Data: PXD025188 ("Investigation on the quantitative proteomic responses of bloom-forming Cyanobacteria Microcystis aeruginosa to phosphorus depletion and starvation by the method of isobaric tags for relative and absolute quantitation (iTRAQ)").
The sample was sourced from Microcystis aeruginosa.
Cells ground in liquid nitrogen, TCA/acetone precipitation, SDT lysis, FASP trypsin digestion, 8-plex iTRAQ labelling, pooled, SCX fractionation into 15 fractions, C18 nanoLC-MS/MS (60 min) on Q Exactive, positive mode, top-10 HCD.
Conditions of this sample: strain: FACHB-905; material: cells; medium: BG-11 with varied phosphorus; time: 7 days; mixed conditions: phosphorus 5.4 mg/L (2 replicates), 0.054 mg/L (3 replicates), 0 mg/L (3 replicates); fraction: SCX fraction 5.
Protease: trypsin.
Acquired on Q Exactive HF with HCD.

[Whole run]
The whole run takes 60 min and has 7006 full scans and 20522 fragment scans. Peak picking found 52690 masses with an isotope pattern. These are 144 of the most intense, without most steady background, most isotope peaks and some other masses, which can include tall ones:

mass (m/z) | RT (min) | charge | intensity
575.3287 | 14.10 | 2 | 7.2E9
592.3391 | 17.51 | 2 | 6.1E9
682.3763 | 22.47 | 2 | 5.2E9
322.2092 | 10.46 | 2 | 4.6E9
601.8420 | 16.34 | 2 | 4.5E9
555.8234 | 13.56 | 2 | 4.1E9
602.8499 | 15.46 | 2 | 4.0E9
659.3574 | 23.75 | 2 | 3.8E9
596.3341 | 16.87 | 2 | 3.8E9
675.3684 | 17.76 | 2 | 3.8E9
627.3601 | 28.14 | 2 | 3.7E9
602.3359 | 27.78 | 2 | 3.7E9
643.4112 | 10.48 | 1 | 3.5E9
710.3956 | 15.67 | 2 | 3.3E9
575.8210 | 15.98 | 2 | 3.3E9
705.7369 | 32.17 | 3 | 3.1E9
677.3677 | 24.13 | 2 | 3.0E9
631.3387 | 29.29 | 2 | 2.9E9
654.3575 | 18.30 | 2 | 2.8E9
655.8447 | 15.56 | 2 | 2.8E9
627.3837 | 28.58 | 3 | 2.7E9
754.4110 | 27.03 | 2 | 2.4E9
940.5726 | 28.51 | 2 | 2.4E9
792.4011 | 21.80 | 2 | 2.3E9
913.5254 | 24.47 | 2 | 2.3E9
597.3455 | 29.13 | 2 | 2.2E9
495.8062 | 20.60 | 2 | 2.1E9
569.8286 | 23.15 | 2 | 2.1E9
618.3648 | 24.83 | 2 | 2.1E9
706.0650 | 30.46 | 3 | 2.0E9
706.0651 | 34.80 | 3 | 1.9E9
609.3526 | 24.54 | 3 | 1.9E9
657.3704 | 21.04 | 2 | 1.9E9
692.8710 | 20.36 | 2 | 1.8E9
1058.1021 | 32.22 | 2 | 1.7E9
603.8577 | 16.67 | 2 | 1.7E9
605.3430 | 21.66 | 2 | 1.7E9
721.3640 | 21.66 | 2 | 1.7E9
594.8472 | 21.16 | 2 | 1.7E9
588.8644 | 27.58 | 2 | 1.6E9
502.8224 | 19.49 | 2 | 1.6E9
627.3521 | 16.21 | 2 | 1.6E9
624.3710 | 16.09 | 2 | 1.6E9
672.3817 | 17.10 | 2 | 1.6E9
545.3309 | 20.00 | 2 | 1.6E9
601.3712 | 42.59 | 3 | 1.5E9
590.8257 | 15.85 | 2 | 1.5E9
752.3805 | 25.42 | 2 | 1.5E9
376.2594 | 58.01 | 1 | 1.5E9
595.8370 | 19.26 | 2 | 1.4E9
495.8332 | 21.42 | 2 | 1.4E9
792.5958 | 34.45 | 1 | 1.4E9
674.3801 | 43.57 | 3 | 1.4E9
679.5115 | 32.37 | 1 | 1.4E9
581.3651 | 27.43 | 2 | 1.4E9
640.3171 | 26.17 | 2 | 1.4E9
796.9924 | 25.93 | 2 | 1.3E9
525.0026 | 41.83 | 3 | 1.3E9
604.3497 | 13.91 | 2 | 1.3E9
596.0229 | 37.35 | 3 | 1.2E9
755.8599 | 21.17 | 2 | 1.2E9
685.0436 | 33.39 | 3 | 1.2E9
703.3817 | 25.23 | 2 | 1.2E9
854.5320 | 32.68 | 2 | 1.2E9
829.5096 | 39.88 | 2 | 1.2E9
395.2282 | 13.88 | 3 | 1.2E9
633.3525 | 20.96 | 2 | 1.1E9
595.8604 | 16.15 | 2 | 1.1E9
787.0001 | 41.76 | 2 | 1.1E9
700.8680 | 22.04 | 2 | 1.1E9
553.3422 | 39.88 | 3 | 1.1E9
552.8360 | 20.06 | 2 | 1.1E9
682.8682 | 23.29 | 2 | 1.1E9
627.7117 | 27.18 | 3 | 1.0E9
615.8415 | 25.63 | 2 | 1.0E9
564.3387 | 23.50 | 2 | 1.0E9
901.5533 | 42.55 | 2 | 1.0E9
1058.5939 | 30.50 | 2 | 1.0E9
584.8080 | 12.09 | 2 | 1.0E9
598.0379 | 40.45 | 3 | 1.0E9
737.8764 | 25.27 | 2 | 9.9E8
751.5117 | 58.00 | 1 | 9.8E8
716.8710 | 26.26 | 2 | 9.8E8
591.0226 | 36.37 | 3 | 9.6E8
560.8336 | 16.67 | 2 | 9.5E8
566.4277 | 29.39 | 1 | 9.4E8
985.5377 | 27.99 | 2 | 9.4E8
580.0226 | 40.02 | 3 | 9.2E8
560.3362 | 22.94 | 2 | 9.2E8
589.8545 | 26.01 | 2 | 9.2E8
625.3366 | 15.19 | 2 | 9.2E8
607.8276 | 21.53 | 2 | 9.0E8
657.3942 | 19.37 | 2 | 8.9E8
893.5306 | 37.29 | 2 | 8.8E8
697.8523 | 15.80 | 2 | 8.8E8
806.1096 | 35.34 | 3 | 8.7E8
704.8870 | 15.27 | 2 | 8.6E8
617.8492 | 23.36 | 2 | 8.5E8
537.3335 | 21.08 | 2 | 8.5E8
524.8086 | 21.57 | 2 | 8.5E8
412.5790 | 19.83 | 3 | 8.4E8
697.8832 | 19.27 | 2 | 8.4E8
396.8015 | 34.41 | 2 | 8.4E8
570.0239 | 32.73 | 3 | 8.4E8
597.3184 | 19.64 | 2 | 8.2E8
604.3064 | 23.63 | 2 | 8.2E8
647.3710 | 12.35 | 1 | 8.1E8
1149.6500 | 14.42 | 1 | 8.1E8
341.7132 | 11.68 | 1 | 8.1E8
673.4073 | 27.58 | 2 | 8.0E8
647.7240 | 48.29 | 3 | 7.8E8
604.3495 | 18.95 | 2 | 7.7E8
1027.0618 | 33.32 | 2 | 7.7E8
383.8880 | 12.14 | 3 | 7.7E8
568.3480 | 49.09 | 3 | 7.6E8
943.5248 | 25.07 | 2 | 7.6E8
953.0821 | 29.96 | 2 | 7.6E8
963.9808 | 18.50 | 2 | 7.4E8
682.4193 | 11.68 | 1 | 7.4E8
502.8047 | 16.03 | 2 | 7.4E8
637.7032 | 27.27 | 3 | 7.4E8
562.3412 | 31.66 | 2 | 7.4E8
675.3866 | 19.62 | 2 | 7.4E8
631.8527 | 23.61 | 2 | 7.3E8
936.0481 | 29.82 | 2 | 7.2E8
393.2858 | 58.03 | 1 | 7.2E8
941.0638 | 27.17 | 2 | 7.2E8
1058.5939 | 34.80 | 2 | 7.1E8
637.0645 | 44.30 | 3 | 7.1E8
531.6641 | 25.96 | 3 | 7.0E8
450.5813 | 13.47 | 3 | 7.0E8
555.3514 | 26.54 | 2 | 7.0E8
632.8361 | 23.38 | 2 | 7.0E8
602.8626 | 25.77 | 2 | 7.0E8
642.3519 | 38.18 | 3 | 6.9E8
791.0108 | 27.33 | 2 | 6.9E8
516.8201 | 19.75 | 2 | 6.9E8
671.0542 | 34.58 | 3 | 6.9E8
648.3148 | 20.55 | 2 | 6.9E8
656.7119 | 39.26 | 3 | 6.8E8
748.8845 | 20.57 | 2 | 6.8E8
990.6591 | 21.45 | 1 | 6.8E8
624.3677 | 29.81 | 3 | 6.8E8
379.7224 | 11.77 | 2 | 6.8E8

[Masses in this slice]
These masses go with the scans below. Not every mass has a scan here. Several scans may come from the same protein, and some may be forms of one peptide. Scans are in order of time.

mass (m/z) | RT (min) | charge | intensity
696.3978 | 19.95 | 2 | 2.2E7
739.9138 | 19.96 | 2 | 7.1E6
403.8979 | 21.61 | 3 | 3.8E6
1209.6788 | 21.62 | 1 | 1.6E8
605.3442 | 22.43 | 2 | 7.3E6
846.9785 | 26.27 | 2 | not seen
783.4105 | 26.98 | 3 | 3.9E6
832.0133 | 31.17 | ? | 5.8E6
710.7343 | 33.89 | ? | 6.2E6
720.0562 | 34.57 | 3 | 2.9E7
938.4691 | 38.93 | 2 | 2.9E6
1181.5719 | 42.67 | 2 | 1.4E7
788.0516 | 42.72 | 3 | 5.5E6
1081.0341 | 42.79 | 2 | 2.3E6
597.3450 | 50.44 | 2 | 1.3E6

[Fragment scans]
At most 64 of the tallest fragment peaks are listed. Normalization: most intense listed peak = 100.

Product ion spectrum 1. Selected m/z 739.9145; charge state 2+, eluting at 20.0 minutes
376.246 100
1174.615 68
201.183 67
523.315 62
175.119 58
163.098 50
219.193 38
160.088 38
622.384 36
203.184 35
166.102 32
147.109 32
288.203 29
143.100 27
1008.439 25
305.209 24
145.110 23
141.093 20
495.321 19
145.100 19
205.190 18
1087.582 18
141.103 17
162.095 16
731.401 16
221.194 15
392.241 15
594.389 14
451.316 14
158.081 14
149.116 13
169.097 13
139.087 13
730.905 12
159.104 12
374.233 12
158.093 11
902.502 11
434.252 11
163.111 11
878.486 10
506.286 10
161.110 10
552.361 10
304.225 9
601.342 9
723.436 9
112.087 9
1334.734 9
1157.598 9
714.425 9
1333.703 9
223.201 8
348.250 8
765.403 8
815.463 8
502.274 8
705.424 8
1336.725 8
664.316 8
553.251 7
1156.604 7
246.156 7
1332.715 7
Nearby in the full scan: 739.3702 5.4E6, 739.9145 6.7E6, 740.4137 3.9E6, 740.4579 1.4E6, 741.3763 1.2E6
Top candidate: [iTRAQ8plex]-SNASTIVANAAR
Match confidence: 99%
Alternatives: none close
Fragment annotation:
y1: 175.119
y2: 246.156
y5: 502.274
y6: 601.342
y7: 714.425
y8: 815.463
y9: 902.502
y11: 1087.582
b1: 392.241
b2: 506.286
b5: 765.403
b6: 878.486
y1-NH3: 158.093
parent-H2O^2+: 730.905
parent-NH3^2+: 731.401
imm(R-NH3): 112.087

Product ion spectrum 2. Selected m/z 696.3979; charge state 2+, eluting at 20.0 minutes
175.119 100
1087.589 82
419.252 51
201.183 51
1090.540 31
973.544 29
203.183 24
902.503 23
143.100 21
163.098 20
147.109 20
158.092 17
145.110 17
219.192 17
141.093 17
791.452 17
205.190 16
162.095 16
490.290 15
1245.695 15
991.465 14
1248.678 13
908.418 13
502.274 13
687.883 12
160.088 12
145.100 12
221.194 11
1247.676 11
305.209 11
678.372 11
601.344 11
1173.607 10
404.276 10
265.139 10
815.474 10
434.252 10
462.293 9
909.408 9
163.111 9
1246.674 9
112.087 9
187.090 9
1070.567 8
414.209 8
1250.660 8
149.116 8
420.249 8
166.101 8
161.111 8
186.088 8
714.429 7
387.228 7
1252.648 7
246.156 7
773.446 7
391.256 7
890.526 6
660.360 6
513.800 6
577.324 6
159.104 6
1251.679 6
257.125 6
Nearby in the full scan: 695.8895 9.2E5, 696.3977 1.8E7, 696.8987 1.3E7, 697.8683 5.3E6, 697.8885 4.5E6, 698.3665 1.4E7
Relative to scan 1, this peptide measures about 87.03 Da lighter. The two peak together, so the shorter may have broken off the longer in the ion source. Shared peaks include that scan's y1, y2, y5, y6, y7, y8 and y9. Shifted by that mass: that scan's b2 to 419.252 (b1 here), b5 to 678.372 (b4 here), b6 to 791.452 (b5 here).
Top candidate: [iTRAQ8plex]-NASTIVANAAR
Match confidence: 99%
Alternatives: none close
Fragment annotation:
y1: 175.119
y2: 246.156
y5: 502.274
y6: 601.344
y7: 714.429
y8: 815.474
y9: 902.503
y10: 973.544
b1: 419.252
b2: 490.290
b3: 577.324
b4: 678.372
b5: 791.452
b6: 890.526
y1-NH3: 158.092
y4-NH3: 414.209
b4-H2O: 660.360
b5-H2O: 773.446
a2: 462.293
parent-NH3^2+: 687.883
internal-ANA: 257.125
imm(R-NH3): 112.087

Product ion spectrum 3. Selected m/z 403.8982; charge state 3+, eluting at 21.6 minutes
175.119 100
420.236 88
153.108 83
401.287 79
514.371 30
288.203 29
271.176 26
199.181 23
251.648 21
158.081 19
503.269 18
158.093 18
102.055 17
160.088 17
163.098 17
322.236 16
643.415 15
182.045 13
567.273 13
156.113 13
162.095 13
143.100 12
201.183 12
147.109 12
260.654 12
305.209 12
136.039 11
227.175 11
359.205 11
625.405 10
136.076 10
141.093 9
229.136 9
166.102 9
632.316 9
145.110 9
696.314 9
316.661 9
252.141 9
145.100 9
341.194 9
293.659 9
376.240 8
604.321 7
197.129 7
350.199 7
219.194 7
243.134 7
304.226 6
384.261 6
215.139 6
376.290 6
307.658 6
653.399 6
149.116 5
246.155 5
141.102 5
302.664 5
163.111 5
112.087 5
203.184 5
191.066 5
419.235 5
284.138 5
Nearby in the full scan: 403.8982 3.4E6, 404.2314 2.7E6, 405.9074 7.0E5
Top candidate: [iTRAQ8plex]-DM[Oxidation]EIILR
Match confidence: 99%
Alternatives: none close
Fragment annotation:
y1: 175.119
y2: 288.203
y3: 401.287
y4: 514.371
y5: 643.415
b1: 420.236
b2: 567.273
b3: 696.314
y1-NH3: 158.093
y2-NH3: 271.176
y3-NH3: 384.261
y5-H2O: 625.405
b3-CH4SO: 632.316
internal-II-CO: 199.181
internal-EI-CO: 215.139
internal-II: 227.175
internal-EI: 243.134
imm(E): 102.055
imm(R-NH3): 112.087

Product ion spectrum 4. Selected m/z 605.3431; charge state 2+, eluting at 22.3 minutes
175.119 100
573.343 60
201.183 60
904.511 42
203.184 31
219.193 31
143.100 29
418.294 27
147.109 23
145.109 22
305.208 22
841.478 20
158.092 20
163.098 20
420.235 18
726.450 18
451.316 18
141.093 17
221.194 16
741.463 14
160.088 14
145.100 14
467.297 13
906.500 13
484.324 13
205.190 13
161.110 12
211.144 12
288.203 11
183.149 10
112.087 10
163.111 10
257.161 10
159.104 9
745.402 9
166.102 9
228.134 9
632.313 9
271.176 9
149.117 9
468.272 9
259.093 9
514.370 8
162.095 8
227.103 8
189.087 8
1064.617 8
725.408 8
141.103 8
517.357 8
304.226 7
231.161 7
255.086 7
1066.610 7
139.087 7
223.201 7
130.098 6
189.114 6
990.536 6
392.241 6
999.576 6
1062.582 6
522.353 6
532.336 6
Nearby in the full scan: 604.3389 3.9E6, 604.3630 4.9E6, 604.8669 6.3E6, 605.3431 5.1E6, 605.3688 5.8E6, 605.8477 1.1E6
Same neutral mass as scan 3, at another charge. The peaks in common include that scan's b1, y1, y2 and y4.
Top candidate: [iTRAQ8plex]-DM[Oxidation]EIILR
Match confidence: 98%
Alternatives: none close
Fragment annotation:
y1: 175.119
y2: 288.203
y4: 514.370
b1: 420.235
y1-NH3: 158.092
y2-NH3: 271.176
y6-CH4SO: 726.450
b4-CH4SO: 745.402
a1: 392.241
parent-CH4SO^2+: 573.343
imm(R-NH3): 112.087

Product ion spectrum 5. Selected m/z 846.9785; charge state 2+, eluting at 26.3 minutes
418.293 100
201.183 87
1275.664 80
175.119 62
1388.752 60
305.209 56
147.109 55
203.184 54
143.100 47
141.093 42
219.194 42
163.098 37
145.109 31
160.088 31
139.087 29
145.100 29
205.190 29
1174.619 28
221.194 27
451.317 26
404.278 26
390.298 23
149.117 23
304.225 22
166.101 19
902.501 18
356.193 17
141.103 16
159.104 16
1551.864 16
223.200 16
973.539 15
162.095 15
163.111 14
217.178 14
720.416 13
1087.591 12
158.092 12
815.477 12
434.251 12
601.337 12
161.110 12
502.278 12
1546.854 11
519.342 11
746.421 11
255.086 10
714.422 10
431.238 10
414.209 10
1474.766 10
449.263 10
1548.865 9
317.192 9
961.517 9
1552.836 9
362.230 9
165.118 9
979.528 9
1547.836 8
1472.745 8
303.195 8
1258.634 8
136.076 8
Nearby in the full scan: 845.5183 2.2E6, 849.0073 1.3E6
Against scan 1, this peptide measures about 214.13 Da heavier. The peaks in common include scan 1's y1, y5, y6, y7, y8, y9 and y11. Moved by the same mass: scan 1's b2 to 720.416 (b4 here), b5 to 979.528 (b7 here).
Top candidate: [iTRAQ8plex]-ITSNASTIVANAAR
Match confidence: 99%
Alternatives: none close
Fragment annotation:
y1: 175.119
y3: 317.192
y4: 431.238
y5: 502.278
y6: 601.337
y7: 714.422
y8: 815.477
y9: 902.501
y10: 973.539
y11: 1087.591
y12: 1174.619
y13: 1275.664
b1: 418.293
b2: 519.342
b4: 720.416
b7: 979.528
y1-NH3: 158.092
y4-NH3: 414.209
y13-NH3: 1258.634
b7-H2O: 961.517
a1: 390.298
internal-VANA: 356.193
whole tag: 305.209

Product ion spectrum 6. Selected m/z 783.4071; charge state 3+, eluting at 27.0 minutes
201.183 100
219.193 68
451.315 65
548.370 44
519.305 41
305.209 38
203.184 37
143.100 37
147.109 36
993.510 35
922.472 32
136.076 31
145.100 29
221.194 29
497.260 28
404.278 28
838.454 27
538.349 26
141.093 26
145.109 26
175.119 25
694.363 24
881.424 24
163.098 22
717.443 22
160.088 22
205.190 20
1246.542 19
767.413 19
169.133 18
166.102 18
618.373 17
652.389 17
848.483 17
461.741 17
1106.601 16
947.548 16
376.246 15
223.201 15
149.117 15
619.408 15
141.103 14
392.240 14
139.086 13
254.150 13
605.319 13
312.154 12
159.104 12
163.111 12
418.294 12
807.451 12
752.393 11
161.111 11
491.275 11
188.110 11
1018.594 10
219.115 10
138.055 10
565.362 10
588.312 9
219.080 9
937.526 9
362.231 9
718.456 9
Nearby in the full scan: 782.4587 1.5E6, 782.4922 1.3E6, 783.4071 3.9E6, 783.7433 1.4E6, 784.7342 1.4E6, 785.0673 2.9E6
Top candidate: [iTRAQ8plex]-SSSQLDALSAM[Oxidation]VADSNK[iTRAQ8plex]
Match confidence: 99%
Alternatives: none close
Fragment annotation:
y1: 451.315
y2: 565.362
y3: 652.389
y4: 767.413
y5: 838.454
y6: 937.526
b1: 392.240
b4: 694.363
b5: 807.451
b6: 922.472
b7: 993.510
b8: 1106.601
whole tag: 305.209

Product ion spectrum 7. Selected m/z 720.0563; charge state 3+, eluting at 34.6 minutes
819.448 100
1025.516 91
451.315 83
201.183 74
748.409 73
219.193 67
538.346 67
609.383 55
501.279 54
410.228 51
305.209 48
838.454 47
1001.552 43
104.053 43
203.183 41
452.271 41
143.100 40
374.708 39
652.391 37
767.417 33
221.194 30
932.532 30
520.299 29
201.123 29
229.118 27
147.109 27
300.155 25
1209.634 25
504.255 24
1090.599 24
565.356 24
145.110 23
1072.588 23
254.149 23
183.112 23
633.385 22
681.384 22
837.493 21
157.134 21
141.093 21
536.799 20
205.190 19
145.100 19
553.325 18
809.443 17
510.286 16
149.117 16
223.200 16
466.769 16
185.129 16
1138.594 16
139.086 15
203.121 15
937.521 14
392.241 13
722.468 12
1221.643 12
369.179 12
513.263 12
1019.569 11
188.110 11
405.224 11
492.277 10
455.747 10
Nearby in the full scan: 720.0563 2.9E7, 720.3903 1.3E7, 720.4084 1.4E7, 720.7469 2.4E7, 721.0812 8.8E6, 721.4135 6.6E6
Compared with scan 6, the neutral mass is about 190.05 Da lighter. Recurring here: scan 6's b1, y1, y2, y3, y4, y5 and y6.
Top candidate: [iTRAQ8plex]-SQLDALSAMVADSNK[iTRAQ8plex]
Match confidence: 99%
Alternatives: none close
Fragment annotation:
y1: 451.315
y2: 565.356
y3: 652.391
y4: 767.417
y5: 838.454
y6: 937.521
b1: 392.241
b2: 520.299
b3: 633.385
b4: 748.409
b5: 819.448
b6: 932.532
b7: 1019.569
b8: 1090.599
b9: 1221.643
b7-H2O: 1001.552
b8-H2O: 1072.588
internal-LDA: 300.155
imm(M): 104.053
whole tag: 305.209

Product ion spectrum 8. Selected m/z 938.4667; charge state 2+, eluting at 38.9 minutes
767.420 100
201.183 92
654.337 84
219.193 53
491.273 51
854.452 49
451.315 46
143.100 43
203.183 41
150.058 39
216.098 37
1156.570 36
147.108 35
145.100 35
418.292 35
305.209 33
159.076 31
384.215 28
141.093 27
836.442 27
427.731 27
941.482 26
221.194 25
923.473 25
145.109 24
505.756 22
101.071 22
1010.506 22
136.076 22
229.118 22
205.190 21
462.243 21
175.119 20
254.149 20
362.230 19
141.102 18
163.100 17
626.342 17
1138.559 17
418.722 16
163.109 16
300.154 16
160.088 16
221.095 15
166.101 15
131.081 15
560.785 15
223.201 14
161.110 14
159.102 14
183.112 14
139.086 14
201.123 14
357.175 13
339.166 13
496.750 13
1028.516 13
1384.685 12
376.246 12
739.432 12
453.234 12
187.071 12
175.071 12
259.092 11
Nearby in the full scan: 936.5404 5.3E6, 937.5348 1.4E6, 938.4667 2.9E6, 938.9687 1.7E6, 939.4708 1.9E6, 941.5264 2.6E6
Top candidate: [iTRAQ8plex]-GEYLSSSQLDALSAM
Match confidence: 99%
Alternatives: none close
Fragment annotation:
y1: 150.058
y2: 221.095
b1: 362.230
b2: 491.273
b3: 654.337
b4: 767.420
b5: 854.452
b6: 941.482
b7: 1028.516
b8: 1156.570
b10: 1384.685
b5-H2O: 836.442
b6-H2O: 923.473
b7-H2O: 1010.506
b8-H2O: 1138.559
a3: 626.342
internal-LDA: 300.154
internal-QLD: 357.175
imm(Q): 101.071
imm(Y): 136.076
whole tag: 305.209

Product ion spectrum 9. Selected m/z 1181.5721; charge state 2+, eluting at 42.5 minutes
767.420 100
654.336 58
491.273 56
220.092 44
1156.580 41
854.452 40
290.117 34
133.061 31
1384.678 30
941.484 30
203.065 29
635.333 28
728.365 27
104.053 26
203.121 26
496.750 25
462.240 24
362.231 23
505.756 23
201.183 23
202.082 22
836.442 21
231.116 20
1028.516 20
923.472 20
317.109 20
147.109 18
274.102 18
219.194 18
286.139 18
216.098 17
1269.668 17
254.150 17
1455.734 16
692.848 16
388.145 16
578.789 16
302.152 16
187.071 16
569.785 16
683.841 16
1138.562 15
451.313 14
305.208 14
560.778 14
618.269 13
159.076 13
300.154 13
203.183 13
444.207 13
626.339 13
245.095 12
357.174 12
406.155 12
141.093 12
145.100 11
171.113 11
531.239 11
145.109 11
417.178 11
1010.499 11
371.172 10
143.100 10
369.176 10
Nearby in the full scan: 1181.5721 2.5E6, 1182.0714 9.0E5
Relative to scan 8, this peptide measures about 486.21 Da heavier. Recurring here: that scan's b2, b3, b4, b5, b6, b7, b8 and b10.
Top candidate: [iTRAQ8plex]-GEYLSSSQLDALSAMVADSN
Match confidence: 99%
Alternatives: none close
Fragment annotation:
y1: 133.061
y2: 220.092
y4: 406.155
b1: 362.231
b2: 491.273
b3: 654.336
b4: 767.420
b5: 854.452
b6: 941.484
b7: 1028.516
b8: 1156.580
b9: 1269.668
b10: 1384.678
b11: 1455.734
y2-H2O: 202.082
y2-NH3: 203.065
y3-H2O: 317.109
y4-H2O: 388.145
b5-H2O: 836.442
b6-H2O: 923.472
b7-H2O: 1010.499
b8-H2O: 1138.562
a3: 626.339
internal-SA: 159.076
internal-VA: 171.113
internal-DA: 187.071
internal-MV-CO: 203.121
internal-SQ: 216.098
internal-MV: 231.116
internal-ADS: 274.102
internal-VAD: 286.139
internal-SAM: 290.117
internal-LDA: 300.154
internal-AMV: 302.152
internal-QLD: 357.174
internal-MVAD: 417.178
internal-SQLD: 444.207
imm(M): 104.053

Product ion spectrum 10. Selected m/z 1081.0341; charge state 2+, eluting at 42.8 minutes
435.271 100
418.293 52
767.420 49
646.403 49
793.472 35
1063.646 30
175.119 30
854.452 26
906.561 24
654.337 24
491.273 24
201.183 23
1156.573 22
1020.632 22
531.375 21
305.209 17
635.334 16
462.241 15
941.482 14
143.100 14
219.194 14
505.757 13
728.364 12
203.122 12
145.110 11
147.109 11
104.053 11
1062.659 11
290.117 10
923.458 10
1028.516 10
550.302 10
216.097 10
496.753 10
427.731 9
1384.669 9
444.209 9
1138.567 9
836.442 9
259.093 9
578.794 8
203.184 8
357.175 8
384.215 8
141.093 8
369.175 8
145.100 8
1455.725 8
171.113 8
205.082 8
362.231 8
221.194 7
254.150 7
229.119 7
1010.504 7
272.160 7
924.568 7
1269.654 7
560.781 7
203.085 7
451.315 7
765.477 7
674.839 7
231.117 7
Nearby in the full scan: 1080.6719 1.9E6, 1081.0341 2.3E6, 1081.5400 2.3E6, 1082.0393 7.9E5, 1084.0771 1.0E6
Compared with scan 9, the neutral mass is about 201.08 Da lighter. The peaks in common include that scan's b4, b5, b6, b7, b8, b9, b10 and b11. Shifted by that mass: scan 9's y4 to 205.082 (y2 here).
Top candidate: [iTRAQ8plex]-GEYLSSSQLDALSAMVAD
Match confidence: 99%
Alternatives: none close
Fragment annotation:
y2: 205.082
b1: 362.231
b2: 491.273
b3: 654.337
b4: 767.420
b5: 854.452
b6: 941.482
b7: 1028.516
b8: 1156.573
b9: 1269.654
b10: 1384.669
b11: 1455.725
b5-H2O: 836.442
b7-H2O: 1010.504
b8-H2O: 1138.567
internal-ALS-H2O: 254.150
internal-ALS: 272.160
internal-SAM: 290.117
internal-QLD: 357.175
internal-SQLD: 444.209
imm(M): 104.053
whole tag: 305.209

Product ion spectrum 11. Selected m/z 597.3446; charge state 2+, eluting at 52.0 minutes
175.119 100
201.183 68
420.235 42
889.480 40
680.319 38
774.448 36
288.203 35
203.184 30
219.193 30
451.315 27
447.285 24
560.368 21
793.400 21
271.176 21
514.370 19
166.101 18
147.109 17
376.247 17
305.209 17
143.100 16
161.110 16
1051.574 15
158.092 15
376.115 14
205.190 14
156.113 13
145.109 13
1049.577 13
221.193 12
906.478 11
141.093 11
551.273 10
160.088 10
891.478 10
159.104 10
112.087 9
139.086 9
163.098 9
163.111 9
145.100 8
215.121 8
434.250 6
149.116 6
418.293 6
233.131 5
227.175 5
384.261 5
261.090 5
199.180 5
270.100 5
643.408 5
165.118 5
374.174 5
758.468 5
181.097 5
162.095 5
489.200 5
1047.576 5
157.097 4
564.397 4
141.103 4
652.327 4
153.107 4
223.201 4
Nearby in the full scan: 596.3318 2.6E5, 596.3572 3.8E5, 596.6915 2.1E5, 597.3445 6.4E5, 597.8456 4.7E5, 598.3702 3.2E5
Against scan 4, this peptide measures about 16.00 Da lighter. Shared peaks include that scan's b1, y1, y2 and y4.
Top candidate: [iTRAQ8plex]-DMEIILR
Match confidence: 99%
Alternatives: none close
Fragment annotation:
y1: 175.119
y2: 288.203
y4: 514.370
y5: 643.408
y6: 774.448
b1: 420.235
b2: 551.273
b3: 680.319
b4: 793.400
b5: 906.478
y1-NH3: 158.092
y2-NH3: 271.176
y3-NH3: 384.261
a3: 652.327
internal-MEI: 374.174
imm(R-NH3): 112.087
whole tag: 305.209

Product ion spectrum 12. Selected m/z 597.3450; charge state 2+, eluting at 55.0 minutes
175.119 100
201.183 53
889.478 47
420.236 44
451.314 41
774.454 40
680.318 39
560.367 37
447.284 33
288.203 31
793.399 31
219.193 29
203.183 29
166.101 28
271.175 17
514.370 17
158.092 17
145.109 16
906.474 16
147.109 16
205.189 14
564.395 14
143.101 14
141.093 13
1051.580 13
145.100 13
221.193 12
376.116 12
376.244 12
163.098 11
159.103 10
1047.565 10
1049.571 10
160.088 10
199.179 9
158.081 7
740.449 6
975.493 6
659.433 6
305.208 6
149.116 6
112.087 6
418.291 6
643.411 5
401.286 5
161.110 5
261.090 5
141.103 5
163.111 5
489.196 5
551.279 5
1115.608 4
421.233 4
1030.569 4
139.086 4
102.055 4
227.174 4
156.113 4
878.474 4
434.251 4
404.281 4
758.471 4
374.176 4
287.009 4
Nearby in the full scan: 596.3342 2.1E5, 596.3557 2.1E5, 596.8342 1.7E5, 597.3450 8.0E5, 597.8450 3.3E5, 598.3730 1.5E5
Same precursor as scan 11, but 3 min later. Shared peaks include that scan's b2, b3, b4, y1, y2, y4, y5 and y6.
Top candidate: [iTRAQ8plex]-DMEIILR
Match confidence: 99%
Alternatives: none close
Fragment annotation:
y1: 175.119
y2: 288.203
y3: 401.286
y4: 514.370
y5: 643.411
y6: 774.454
b1: 420.236
b2: 551.279
b3: 680.318
b4: 793.399
y1-NH3: 158.092
y2-NH3: 271.175
internal-MEI: 374.176
imm(E): 102.055
imm(R-NH3): 112.087

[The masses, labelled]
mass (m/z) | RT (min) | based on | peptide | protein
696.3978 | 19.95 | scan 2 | [iTRAQ8plex]-NASTIVANAAR | cpcB1
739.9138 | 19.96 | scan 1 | [iTRAQ8plex]-SNASTIVANAAR | cpcB1
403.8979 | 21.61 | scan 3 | [iTRAQ8plex]-DM[Oxidation]EIILR | cpcB1
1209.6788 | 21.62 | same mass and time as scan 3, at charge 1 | [iTRAQ8plex]-DM[Oxidation]EIILR | cpcB1
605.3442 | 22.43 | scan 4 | [iTRAQ8plex]-DM[Oxidation]EIILR | cpcB1
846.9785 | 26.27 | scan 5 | [iTRAQ8plex]-ITSNASTIVANAAR | cpcB1
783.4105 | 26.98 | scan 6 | [iTRAQ8plex]-SSSQLDALSAM[Oxidation]VADSNK[iTRAQ8plex] | cpcB1
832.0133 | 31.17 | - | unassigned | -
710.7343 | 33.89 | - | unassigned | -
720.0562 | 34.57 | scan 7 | [iTRAQ8plex]-SQLDALSAMVADSNK[iTRAQ8plex] | cpcB1
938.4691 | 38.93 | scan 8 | [iTRAQ8plex]-GEYLSSSQLDALSAM | cpcB1
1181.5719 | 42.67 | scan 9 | [iTRAQ8plex]-GEYLSSSQLDALSAMVADSN | cpcB1
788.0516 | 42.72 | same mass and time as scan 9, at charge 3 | [iTRAQ8plex]-GEYLSSSQLDALSAMVADSN | cpcB1
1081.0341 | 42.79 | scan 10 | [iTRAQ8plex]-GEYLSSSQLDALSAMVAD | cpcB1
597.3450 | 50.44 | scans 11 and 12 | [iTRAQ8plex]-DMEIILR | cpcB1

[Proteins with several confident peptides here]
- Scans 1, 2, 3, 4, 5, 6, 7, 8, 9, 10, 11 and 12: 9 peptides of Phycocyanin beta subunit (cpcB1, B0JHB5). These scans cover residues 16-36, 44-57 and 85-91 of its 172 residues.